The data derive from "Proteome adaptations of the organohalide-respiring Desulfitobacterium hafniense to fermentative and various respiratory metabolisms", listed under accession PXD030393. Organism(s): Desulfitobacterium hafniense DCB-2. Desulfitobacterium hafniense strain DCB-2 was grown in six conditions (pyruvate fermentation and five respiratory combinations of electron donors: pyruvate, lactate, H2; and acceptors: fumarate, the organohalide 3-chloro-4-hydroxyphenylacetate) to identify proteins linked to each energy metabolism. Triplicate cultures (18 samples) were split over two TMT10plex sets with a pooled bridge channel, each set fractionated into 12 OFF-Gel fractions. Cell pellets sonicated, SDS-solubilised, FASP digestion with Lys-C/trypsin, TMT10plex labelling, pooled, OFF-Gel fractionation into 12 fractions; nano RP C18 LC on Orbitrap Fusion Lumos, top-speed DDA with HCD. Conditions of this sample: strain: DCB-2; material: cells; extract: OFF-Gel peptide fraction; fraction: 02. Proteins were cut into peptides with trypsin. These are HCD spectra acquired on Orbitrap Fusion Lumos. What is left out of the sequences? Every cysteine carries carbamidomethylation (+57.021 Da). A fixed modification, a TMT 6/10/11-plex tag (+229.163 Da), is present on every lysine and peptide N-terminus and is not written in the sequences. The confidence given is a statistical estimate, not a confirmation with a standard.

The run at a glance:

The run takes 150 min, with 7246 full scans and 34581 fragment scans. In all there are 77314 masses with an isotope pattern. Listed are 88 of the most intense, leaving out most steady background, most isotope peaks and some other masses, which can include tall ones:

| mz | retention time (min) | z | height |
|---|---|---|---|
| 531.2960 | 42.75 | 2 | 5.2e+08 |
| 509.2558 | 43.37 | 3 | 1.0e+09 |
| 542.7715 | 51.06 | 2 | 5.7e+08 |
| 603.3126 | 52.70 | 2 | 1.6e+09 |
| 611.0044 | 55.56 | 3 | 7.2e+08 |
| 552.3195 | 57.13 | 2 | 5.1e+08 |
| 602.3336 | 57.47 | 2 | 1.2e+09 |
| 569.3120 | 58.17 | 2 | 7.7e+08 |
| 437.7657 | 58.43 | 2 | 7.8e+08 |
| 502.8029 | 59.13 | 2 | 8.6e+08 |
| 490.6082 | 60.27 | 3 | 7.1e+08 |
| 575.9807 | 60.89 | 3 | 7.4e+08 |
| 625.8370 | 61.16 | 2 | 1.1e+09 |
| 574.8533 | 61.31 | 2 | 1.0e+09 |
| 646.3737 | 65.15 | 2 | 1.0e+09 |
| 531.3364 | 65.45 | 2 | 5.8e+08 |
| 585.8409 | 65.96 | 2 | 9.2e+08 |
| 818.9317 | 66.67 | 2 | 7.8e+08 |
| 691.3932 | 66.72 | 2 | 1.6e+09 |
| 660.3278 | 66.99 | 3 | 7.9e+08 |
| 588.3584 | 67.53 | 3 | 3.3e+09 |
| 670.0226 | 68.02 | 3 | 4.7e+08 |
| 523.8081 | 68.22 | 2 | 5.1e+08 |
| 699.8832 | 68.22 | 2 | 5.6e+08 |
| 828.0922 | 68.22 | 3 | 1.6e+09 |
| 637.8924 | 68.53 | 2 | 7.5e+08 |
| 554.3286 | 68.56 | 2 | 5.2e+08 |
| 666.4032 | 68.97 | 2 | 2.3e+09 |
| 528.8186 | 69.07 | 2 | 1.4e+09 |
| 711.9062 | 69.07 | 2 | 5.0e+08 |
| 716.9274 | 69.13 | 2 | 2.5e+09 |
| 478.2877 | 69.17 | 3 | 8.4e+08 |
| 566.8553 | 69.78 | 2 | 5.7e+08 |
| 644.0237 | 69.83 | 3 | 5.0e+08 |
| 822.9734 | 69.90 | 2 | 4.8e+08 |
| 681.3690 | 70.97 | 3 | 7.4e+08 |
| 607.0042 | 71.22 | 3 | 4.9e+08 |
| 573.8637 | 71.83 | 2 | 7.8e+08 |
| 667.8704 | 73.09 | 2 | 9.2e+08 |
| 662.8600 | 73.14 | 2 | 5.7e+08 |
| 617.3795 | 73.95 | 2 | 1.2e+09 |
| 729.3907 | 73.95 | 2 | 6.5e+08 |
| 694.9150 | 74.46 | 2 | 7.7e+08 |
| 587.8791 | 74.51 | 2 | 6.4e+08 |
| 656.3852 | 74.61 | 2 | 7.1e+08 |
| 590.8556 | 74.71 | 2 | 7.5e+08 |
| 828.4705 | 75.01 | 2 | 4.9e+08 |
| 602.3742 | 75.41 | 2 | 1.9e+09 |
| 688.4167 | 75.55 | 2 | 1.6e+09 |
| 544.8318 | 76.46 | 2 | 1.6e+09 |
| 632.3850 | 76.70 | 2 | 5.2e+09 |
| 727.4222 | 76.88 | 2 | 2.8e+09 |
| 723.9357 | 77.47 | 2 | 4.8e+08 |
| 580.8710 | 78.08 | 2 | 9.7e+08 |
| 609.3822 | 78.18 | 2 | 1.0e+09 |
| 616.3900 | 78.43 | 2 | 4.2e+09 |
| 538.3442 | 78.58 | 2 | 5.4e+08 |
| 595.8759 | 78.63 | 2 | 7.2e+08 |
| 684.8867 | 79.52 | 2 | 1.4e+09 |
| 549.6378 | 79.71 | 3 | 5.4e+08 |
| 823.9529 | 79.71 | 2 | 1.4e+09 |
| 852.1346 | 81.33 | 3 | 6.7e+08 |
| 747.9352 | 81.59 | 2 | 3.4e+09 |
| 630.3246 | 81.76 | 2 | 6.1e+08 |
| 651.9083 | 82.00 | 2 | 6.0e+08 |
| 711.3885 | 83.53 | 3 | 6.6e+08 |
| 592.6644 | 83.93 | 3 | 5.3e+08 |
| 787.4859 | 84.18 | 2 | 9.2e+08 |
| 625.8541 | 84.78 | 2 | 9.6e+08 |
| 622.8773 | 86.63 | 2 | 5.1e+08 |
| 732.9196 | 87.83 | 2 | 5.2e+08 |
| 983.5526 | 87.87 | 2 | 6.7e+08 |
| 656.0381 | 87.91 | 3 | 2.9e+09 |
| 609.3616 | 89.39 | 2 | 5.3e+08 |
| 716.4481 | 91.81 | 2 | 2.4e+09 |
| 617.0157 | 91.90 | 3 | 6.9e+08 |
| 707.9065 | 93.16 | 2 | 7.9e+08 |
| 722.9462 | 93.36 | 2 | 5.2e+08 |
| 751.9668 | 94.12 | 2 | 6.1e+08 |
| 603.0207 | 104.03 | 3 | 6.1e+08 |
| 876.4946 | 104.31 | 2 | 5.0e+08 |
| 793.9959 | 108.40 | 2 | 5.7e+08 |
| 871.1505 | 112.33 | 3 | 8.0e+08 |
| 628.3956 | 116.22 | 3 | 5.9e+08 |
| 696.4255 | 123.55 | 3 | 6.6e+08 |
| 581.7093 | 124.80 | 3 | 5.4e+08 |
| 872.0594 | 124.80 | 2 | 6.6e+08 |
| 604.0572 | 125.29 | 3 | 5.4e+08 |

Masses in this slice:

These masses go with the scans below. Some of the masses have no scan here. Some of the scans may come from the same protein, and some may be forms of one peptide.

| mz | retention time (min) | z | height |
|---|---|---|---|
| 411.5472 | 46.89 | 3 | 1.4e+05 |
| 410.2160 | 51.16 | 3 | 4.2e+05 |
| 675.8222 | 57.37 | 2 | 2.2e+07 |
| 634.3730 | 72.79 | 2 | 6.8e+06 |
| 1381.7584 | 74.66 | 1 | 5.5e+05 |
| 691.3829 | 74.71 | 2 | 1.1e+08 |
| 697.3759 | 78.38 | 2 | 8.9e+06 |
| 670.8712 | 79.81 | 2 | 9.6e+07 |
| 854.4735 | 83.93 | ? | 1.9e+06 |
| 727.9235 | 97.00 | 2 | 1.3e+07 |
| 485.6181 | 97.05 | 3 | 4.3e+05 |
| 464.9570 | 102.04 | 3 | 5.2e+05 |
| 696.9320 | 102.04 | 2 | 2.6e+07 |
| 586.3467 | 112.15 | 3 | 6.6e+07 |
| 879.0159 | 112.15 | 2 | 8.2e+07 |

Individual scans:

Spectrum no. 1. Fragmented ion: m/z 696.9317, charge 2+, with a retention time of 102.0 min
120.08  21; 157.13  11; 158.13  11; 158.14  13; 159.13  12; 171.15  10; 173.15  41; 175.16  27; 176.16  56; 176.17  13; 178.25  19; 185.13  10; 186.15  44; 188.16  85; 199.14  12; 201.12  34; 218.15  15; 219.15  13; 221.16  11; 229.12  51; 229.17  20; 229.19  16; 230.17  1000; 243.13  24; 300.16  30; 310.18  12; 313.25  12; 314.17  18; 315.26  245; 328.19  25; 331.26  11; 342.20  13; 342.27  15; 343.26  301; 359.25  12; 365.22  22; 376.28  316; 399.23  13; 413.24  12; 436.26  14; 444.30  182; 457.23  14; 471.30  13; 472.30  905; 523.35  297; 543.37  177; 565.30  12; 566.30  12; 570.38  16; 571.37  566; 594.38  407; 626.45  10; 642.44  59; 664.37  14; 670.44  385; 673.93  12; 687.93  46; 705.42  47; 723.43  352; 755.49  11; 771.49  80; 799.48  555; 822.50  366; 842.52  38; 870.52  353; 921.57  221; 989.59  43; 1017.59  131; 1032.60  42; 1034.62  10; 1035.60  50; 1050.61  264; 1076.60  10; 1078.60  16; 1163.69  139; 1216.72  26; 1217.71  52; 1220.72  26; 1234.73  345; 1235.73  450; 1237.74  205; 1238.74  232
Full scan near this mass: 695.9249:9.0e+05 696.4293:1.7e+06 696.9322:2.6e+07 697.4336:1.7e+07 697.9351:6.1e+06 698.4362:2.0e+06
Likeliest peptide: LEVVEAFK, almost certain
Source protein: DNA-directed RNA polymerase subunit beta' (rpoC, Q250N9)
Explained peaks: 120.08 imm. F, 171.15 int. VV-28, 199.14 int. VV, 201.12 int. EV-28, 229.12 int. EV, 230.17 tag ion, 300.16 int. VEA, 310.18 int. EVV-18, 315.26 a1, 328.19 int. EVV, 343.26 b1, 359.25 y1-17, 376.28 y1, 399.23 int. VVEA, 444.30 a2, 457.23 int. EVVE, 472.30 b2, 523.35 y2, 543.37 a3, 571.37 b3, 594.38 y3, 642.44 a4, 670.44 b4, 687.93 p-18^2, 705.42 y4-18, 723.43 y4, 771.49 a5, 799.48 b5, 822.50 y5, 842.52 a6, 870.52 b6, 921.57 y6, 989.59 a7, 1017.59 b7, 1032.60 y7-18, 1050.61 y7

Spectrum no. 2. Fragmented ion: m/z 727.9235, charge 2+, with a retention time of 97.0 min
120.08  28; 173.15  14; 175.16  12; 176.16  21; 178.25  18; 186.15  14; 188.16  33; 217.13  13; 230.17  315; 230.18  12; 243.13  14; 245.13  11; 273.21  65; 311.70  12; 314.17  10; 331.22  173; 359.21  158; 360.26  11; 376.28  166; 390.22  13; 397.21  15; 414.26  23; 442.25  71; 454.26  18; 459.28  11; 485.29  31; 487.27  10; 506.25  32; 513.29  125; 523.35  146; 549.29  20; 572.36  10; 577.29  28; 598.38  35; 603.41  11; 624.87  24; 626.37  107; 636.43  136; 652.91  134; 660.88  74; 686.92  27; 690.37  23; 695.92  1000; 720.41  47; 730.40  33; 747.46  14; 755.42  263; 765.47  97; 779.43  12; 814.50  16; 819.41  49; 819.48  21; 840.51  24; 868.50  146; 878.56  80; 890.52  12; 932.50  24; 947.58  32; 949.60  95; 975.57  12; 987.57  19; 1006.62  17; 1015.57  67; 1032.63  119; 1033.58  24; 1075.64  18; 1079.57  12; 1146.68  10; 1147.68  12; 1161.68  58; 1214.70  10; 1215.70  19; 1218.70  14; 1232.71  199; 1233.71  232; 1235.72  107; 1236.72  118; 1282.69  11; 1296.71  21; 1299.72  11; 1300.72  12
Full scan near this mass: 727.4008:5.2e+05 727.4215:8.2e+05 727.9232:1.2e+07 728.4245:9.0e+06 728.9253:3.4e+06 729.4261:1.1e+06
Likeliest peptide: EM(+15.99)ALELFK, almost certain
Source protein: DNA-directed RNA polymerase subunit beta' (rpoC, Q250N9)
Explained peaks: 120.08 imm. F, 230.17 tag ion, 314.17 int. ALE, 331.22 a1, 359.21 b1, 376.28 y1, 442.25 b2-64, 506.25 b2, 513.29 b3-64, 523.35 y2, 549.29 a3, 577.29 b3, 626.37 b4-64, 636.43 y3, 690.37 b4, 695.92 p-64^2, 747.46 y4-18, 755.42 b5-64, 765.47 y4, 819.41 b5, 868.50 b6-64, 878.56 y5, 932.50 b6, 949.60 y6, 1015.57 b7-64, 1032.63 y7-64, 1079.57 b7

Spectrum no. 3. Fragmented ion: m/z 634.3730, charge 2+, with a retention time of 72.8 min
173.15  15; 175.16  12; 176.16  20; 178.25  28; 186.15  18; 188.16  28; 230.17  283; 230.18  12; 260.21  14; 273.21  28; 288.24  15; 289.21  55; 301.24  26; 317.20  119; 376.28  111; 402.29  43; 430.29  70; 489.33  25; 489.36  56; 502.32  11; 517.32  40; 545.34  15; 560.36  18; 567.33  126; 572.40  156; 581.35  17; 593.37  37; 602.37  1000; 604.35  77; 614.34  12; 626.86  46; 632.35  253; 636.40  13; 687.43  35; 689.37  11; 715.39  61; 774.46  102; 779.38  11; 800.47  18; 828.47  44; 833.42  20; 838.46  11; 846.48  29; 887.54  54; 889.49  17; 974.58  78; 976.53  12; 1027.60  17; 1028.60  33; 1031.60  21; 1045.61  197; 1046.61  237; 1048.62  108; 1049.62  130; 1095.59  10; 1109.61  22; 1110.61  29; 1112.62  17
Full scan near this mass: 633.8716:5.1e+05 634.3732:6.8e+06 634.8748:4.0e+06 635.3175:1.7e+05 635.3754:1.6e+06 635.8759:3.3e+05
Likeliest peptide: SLSDM(+15.99)LK, almost certain
Source protein: DNA-directed RNA polymerase subunit beta' (rpoC, Q250N9)
Explained peaks: 230.17 tag ion, 289.21 a1, 317.20 b1, 376.28 y1, 402.29 a2, 430.29 b2, 489.33 a3, 489.36 y2, 517.32 b3, 572.40 y3-64, 602.37 p-64^2, 604.35 a4, 614.34 b4-18, 632.35 b4, 636.40 y3, 687.43 y4-64, 715.39 b5-64, 774.46 y5-64, 779.38 b5, 828.47 b6-64, 838.46 y5, 887.54 y6-64

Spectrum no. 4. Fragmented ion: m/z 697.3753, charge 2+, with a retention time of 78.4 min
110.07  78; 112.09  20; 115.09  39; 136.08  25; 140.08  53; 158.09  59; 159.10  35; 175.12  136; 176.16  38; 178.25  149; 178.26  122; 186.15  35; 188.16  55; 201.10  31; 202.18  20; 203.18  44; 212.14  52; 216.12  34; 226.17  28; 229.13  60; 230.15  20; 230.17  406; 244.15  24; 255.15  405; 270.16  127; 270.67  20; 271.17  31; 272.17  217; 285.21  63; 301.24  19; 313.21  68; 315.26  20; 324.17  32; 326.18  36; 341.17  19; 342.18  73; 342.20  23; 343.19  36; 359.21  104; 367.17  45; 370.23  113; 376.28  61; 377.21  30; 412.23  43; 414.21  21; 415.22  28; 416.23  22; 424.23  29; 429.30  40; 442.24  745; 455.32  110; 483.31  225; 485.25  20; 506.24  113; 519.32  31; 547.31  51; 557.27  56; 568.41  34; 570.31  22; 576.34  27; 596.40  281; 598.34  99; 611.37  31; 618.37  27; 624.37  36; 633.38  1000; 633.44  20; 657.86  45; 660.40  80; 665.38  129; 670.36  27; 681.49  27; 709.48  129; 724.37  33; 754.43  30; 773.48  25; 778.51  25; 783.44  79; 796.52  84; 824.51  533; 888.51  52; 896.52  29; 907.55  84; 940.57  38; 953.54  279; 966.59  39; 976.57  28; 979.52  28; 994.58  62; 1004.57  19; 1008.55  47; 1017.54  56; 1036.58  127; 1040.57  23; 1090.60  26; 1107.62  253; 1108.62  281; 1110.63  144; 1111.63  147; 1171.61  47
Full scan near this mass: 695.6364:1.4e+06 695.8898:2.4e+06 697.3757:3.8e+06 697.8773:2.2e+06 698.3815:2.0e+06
Likeliest peptide: M(+15.99)GLLLDM(+15.99)SPR, almost certain
Source protein: DNA-directed RNA polymerase subunit beta' (rpoC, Q250N9)
Explained peaks: 112.09 imm. R-17, 158.09 y1-17, 175.12 y1, 230.17 tag ion, 255.15 y2-17, 272.17 y2, 342.18 y3-17, 359.21 y3, 370.23 b2-64, 377.21 b1, 415.22 y7-18^2, 442.24 y4-64, 483.31 b3-64, 506.24 y4, 519.32 a3, 547.31 b3, 557.27 y5-64, 596.40 b4-64, 660.40 b4, 665.38 p-64^2, 670.36 y6-64, 709.48 b5-64, 773.48 b5, 783.44 y7-64, 824.51 b6-64, 888.51 b6, 896.52 y8-64, 953.54 y9-64, 1017.54 y9

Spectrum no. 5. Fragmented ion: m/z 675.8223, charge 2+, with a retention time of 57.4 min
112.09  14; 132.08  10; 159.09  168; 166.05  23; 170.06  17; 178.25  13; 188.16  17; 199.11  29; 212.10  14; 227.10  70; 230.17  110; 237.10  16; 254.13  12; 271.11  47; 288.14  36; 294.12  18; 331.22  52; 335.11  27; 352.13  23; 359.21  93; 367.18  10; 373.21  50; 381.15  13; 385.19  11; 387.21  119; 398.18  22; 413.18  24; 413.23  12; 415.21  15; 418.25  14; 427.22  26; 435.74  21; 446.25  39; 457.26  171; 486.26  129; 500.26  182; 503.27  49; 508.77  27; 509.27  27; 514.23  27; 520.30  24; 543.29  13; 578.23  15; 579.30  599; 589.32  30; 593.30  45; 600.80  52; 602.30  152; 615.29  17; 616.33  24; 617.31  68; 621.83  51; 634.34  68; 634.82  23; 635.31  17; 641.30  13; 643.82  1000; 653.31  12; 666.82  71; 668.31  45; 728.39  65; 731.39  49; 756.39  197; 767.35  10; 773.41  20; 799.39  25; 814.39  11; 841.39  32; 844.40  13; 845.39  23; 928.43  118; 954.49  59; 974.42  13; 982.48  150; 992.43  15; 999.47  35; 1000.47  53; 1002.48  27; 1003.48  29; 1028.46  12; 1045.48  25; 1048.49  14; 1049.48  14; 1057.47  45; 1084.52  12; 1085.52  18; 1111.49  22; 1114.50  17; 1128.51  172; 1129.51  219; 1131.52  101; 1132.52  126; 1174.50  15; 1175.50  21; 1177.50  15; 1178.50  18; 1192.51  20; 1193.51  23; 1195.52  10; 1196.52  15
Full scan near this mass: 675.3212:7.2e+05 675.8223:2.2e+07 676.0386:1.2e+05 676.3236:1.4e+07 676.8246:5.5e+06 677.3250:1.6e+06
Likeliest peptide: ESGNRPEWM(+15.99), almost certain
Source protein: DNA-directed RNA polymerase subunit beta' (rpoC, Q250N9)
Explained peaks: 112.09 imm. R-17, 159.09 imm. W, 166.05 y1, 230.17 tag ion, 288.14 y2-64, 331.22 a1, 352.13 y2, 359.21 b1, 387.21 b5^2, 413.18 int. PEW, 415.21 int. SGNR, 418.25 a2, 427.22 b6-17^2, 435.74 b6^2, 446.25 b2, 500.26 b7^2, 503.27 b3, 514.23 y4-64, 578.23 y4, 589.32 a4, 593.30 b8^2, 617.31 b4, 643.82 p-64^2, 666.82 p-18^2, 756.39 b5-17, 773.41 b5, 928.43 y8-64, 974.42 y8-18, 982.48 b7-17, 992.43 y8

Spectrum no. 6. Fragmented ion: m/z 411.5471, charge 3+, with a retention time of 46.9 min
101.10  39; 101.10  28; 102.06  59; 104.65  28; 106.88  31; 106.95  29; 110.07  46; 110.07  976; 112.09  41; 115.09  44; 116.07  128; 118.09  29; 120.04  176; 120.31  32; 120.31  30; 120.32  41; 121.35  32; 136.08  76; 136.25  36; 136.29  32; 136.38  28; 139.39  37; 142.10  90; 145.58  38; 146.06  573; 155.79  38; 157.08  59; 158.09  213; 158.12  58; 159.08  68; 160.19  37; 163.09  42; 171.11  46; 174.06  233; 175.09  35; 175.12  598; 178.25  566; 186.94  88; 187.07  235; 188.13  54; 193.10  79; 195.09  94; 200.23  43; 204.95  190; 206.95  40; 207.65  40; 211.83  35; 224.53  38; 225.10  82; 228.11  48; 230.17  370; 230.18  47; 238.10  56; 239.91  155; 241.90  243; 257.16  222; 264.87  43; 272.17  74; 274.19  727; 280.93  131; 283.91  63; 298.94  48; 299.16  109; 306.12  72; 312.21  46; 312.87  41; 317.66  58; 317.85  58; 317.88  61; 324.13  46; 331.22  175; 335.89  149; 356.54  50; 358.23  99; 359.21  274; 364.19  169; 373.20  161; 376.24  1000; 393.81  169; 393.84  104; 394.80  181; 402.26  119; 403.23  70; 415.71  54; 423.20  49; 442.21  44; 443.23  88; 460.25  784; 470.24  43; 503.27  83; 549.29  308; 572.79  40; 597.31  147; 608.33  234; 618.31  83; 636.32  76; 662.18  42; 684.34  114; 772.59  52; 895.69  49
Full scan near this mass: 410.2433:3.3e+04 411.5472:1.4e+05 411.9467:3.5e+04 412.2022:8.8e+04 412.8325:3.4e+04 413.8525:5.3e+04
Likeliest peptide: EW(+3.99)SHGEVR, highly likely
Source protein: DNA-directed RNA polymerase subunit beta' (rpoC, Q250N9)
Explained peaks: 102.06 imm. E, 110.07 imm. H, 112.09 imm. R-17, 158.09 y1-17, 175.12 y1, 230.17 tag ion, 257.16 y2-17, 274.19 y2, 299.16 y5^2, 306.12 int. HGE-18, 324.13 int. HGE, 331.22 a1, 359.21 b1, 403.23 y3, 415.71 b5^2, 423.20 int. HGEV, 443.23 y4-17, 460.25 y4, 549.29 b2, 597.31 y5, 608.33 a3, 618.31 b3-18, 636.32 b3, 684.34 y6

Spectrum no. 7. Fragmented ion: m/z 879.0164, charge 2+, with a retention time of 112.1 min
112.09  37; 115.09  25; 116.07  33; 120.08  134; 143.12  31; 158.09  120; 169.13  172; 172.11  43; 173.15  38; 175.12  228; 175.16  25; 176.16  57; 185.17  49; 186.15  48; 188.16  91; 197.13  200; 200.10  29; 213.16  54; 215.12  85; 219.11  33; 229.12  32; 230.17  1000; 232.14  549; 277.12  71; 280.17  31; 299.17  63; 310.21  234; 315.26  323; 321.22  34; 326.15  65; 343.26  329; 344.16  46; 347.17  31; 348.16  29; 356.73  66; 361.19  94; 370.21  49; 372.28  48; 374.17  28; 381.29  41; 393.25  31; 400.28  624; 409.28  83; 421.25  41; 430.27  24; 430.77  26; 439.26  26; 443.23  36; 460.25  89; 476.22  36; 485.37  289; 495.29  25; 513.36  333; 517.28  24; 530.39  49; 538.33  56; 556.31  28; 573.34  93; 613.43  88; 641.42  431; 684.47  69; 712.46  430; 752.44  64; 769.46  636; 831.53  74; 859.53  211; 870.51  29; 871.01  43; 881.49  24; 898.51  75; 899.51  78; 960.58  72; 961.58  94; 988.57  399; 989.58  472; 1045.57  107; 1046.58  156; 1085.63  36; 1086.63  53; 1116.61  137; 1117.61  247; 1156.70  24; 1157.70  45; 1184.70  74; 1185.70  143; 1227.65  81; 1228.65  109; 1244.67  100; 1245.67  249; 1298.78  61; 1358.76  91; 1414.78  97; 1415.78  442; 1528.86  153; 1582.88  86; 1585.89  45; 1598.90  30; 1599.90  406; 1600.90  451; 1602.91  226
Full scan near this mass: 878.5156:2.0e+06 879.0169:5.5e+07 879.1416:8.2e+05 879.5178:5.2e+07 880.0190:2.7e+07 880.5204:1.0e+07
Likeliest peptide: LGIQAFEPVLVEGR, almost certain
Source protein: DNA-directed RNA polymerase subunit beta' (rpoC, Q250N9)
Explained peaks: 112.09 imm. R-17, 120.08 imm. F, 158.09 y1-17, 169.13 int. PV-28, 172.11 int. QA-28, 175.12 y1, 185.17 int. VL-28, 197.13 int. PV, 200.10 int. QA, 213.16 int. VL, 215.12 y2-17, 219.11 int. AF, 229.12 int. VE, 230.17 tag ion, 232.14 y2, 277.12 int. FE, 299.17 int. GIQ, 310.21 int. PVL, 315.26 a1, 343.26 b1, 344.16 y3-17, 347.17 int. QAF, 348.16 int. AFE, 361.19 y3, 370.21 int. GIQA, 372.28 a2, 374.17 int. FEP, 400.28 b2, 409.28 int. PVLV, 439.26 int. EPVL, 443.23 y4-17, 460.25 y4, 476.22 int. QAFE, 485.37 a3, 513.36 b3, 538.33 int. PVLVE, 556.31 y5-17, 573.34 y5, 613.43 a4, 641.42 b4, 684.47 a5, 712.46 b5, 752.44 y7-17, 769.46 y7, 831.53 a6, 859.53 b6, 898.51 y8, 899.51 y8 isotope, 960.58 a7, 988.57 b7, 989.58 b7 isotope, 1045.57 y9, 1085.63 b8, 1116.61 y10, 1156.70 a9, 1184.70 b9, 1227.65 y11-17, 1228.65 y11-17 isotope, 1244.67 y11, 1414.78 y13

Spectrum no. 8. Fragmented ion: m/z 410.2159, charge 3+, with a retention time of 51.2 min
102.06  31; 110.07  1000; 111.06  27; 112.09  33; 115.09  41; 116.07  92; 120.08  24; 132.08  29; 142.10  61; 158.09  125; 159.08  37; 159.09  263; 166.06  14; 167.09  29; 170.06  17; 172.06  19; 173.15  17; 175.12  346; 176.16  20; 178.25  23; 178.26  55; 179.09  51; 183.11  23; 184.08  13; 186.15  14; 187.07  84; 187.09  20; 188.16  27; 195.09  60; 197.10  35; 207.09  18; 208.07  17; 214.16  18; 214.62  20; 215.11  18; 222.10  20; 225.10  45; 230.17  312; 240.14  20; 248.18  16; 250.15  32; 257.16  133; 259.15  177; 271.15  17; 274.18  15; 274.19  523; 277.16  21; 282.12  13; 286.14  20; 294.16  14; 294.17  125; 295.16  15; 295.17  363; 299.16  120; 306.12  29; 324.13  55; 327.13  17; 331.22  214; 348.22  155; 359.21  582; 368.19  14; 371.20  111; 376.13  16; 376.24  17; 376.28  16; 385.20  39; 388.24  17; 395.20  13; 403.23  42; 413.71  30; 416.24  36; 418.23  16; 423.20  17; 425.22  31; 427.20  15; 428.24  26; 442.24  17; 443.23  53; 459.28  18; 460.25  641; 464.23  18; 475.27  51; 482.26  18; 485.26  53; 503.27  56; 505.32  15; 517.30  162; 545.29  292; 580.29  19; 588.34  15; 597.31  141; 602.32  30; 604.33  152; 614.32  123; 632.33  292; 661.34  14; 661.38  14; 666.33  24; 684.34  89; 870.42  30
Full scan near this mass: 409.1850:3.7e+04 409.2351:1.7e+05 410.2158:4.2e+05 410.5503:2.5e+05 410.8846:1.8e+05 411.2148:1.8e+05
Compared with scan 6, this peptide measures about 3.99 Da lighter. Recurring here: that scan's b1, y1, y2, y3, y4, y5, y5^2 and y6. Shifted by that mass, divided by the ion's charge: scan 6's b2 to 545.29, b3 to 632.33, b5^2 to 413.71.
Likeliest peptide: EWSHGEVR, almost certain
Source protein: DNA-directed RNA polymerase subunit beta' (rpoC, Q250N9)
Explained peaks: 102.06 imm. E, 110.07 imm. H, 112.09 imm. R-17, 158.09 y1-17, 159.08 int. GE-28, 159.09 imm. W, 167.09 int. HG-28, 175.12 y1, 187.07 int. GE, 195.09 int. HG, 197.10 int. SH-28, 207.09 int. SH-18, 225.10 int. SH, 230.17 tag ion, 257.16 y2-17, 274.19 y2, 282.12 int. SHG, 286.14 int. GEV, 299.16 y5^2, 306.12 int. HGE-18, 324.13 int. HGE, 331.22 a1, 359.21 b1, 385.20 b4^2, 403.23 y3, 413.71 b5^2, 423.20 int. HGEV, 427.20 y7-17^2, 442.24 y4-18, 443.23 y4-17, 460.25 y4, 517.30 a2, 545.29 b2, 580.29 y5-17, 597.31 y5, 604.33 a3, 614.32 b3-18, 632.33 b3, 666.33 y6-18, 684.34 y6, 870.42 y7

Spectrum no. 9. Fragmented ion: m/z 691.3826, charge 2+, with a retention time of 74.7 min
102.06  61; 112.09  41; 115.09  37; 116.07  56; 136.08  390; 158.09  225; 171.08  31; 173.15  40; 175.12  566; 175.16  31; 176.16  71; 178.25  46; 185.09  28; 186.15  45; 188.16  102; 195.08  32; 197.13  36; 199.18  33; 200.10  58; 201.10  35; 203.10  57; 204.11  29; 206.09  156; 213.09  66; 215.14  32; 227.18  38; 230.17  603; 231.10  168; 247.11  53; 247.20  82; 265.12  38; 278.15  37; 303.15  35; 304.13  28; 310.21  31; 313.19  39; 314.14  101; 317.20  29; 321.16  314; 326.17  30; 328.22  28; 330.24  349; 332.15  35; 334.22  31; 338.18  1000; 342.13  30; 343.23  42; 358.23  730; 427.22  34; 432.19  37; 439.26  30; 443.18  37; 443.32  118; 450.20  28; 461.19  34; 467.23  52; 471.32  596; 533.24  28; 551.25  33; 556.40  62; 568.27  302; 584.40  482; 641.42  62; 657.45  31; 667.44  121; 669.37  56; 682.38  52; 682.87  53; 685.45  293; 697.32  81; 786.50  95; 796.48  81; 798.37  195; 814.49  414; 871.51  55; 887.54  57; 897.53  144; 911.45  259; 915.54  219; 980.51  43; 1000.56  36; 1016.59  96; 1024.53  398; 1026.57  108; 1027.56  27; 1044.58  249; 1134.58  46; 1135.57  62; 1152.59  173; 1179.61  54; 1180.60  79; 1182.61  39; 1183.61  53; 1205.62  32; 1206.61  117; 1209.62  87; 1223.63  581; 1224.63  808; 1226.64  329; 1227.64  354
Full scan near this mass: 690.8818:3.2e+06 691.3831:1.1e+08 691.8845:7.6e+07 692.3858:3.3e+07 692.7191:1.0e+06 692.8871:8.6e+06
Likeliest peptide: QLLTETEYR, almost certain
Source protein: DNA-directed RNA polymerase subunit beta' (rpoC, Q250N9)
Explained peaks: 102.06 imm. E, 112.09 imm. R-17, 136.08 imm. Y, 158.09 y1-17, 175.12 y1, 197.13 int. LT-18, 199.18 int. LL-28, 203.10 int. TE-28, 213.09 int. TE-18, 215.14 int. LT, 227.18 int. LL, 230.17 tag ion, 231.10 int. TE, 310.21 int. LLT-18, 314.14 int. TET-18, 321.16 y2-17, 328.22 int. LLT, 330.24 a1, 332.15 int. TET, 338.18 y2, 358.23 b1, 443.32 a2, 450.20 y3-17, 461.19 int. TETE, 467.23 y3, 471.32 b2, 551.25 y4-17, 556.40 a3, 568.27 y4, 584.40 b3, 657.45 a4, 667.44 b4-18, 682.38 p-18^2, 682.87 p-17^2, 685.45 b4, 697.32 y5, 786.50 a5, 796.48 b5-18, 798.37 y6, 814.49 b5, 887.54 a6, 897.53 b6-18, 911.45 y7, 915.54 b6, 1016.59 a7, 1024.53 y8, 1026.57 b7-18, 1027.56 b7-17, 1044.58 b7

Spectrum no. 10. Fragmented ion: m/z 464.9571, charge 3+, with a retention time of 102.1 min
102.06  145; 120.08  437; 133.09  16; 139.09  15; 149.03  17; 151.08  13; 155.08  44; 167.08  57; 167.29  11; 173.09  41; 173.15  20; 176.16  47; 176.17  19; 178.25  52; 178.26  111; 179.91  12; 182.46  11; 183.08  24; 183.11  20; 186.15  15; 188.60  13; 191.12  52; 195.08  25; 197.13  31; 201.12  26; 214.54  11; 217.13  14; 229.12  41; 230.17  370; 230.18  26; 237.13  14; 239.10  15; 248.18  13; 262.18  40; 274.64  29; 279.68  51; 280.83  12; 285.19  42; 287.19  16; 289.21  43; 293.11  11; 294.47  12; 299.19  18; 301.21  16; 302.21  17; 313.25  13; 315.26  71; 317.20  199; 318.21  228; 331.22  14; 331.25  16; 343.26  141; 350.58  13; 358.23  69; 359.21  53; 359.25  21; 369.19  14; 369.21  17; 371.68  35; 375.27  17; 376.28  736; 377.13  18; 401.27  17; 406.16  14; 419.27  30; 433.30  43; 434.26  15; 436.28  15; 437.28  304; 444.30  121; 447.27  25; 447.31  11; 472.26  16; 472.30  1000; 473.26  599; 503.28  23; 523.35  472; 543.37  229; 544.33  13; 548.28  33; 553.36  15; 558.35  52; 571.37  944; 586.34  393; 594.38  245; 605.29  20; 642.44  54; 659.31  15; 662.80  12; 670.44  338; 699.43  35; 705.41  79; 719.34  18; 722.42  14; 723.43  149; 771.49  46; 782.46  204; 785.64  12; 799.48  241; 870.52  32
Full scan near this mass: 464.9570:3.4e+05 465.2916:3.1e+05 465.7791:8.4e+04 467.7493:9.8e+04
Same neutral mass as scan 1, at another charge and at about the same time. The peaks in common include scan 1's b3, b4, b5, b6, y1, y2, y3 and y4.
Likeliest peptide: LEVVEAFK, almost certain
Source protein: DNA-directed RNA polymerase subunit beta' (rpoC, Q250N9)
Explained peaks: 102.06 imm. E, 120.08 imm. F, 201.12 int. EV-28, 229.12 int. EV, 230.17 tag ion, 262.18 y2^2, 315.26 a1, 343.26 b1, 359.25 y1-17, 376.28 y1, 444.30 a2, 472.30 b2, 523.35 y2, 543.37 a3, 553.36 b3-18, 571.37 b3, 594.38 y3, 642.44 a4, 670.44 b4, 705.41 y4-18, 723.43 y4, 771.49 a5, 799.48 b5, 870.52 b6

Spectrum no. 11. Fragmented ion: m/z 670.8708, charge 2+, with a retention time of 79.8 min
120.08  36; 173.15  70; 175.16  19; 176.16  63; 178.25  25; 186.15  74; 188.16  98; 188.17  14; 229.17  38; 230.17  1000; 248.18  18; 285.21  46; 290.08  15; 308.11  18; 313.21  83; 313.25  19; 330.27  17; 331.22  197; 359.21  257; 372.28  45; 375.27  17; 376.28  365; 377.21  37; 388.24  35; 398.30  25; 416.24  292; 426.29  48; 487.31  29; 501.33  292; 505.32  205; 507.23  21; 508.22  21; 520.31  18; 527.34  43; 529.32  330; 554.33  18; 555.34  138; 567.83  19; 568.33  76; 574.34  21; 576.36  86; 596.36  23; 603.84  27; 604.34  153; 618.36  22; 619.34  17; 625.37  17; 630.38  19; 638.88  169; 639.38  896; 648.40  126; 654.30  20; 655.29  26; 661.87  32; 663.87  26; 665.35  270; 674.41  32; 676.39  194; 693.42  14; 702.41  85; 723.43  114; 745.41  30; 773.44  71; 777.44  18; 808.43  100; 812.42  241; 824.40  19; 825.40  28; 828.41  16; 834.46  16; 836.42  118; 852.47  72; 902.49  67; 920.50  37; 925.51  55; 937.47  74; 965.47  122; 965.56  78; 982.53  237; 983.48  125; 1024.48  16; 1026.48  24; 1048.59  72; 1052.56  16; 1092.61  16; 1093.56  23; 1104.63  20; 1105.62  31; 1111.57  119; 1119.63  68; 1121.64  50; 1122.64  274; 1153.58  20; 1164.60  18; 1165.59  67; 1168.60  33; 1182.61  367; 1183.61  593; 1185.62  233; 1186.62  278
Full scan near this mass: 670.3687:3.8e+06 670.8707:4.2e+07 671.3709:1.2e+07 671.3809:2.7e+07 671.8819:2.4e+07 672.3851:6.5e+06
Likeliest peptide: EGLFCEK, almost certain
Source protein: DNA-directed RNA polymerase subunit beta' (rpoC, Q250N9)
Explained peaks: 120.08 imm. F, 230.17 tag ion, 331.22 a1, 359.21 b1, 376.28 y1, 388.24 a2, 416.24 b2, 487.31 y2-18, 501.33 a3, 505.32 y2, 529.32 b3, 648.40 a4, 661.87 p-18^2, 665.35 y3, 676.39 b4, 808.43 a5, 812.42 y4, 836.42 b5, 925.51 y5, 937.47 a6, 965.47 b6, 982.53 y6
Probable co-eluting peptide: M(+15.99)LEFAEK [z=2] - 576.36 y3, 619.34 b3, 723.43 y4, 852.47 y5, 965.56 y6

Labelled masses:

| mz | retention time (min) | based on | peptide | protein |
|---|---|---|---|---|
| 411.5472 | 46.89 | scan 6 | EW(+3.99)SHGEVR | rpoC |
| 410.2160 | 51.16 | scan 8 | EWSHGEVR | rpoC |
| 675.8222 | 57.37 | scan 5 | ESGNRPEWM(+15.99) | rpoC |
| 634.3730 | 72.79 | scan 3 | SLSDM(+15.99)LK | rpoC |
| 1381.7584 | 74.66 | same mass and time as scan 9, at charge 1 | QLLTETEYR | rpoC |
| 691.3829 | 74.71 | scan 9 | QLLTETEYR | rpoC |
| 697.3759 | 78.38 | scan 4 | M(+15.99)GLLLDM(+15.99)SPR | rpoC |
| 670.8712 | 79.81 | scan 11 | EGLFCEK | rpoC |
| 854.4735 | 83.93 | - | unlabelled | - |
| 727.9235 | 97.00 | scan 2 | EM(+15.99)ALELFK | rpoC |
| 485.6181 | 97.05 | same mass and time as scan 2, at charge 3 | EM(+15.99)ALELFK | rpoC |
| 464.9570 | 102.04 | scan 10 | LEVVEAFK | rpoC |
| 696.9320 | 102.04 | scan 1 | LEVVEAFK | rpoC |
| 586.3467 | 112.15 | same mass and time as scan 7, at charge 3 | LGIQAFEPVLVEGR | rpoC |
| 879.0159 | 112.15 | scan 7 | LGIQAFEPVLVEGR | rpoC |

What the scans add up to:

- Scans 1, 2, 3, 4, 5, 6, 7, 8, 9, 10 and 11: 9 peptides of DNA-directed RNA polymerase subunit beta' (rpoC, Q250N9). These scans cover residues 28-35, 50-56, 120-129, 154-162, 216-232, 321-327, 366-373 and 427-440 of its 1161 residues.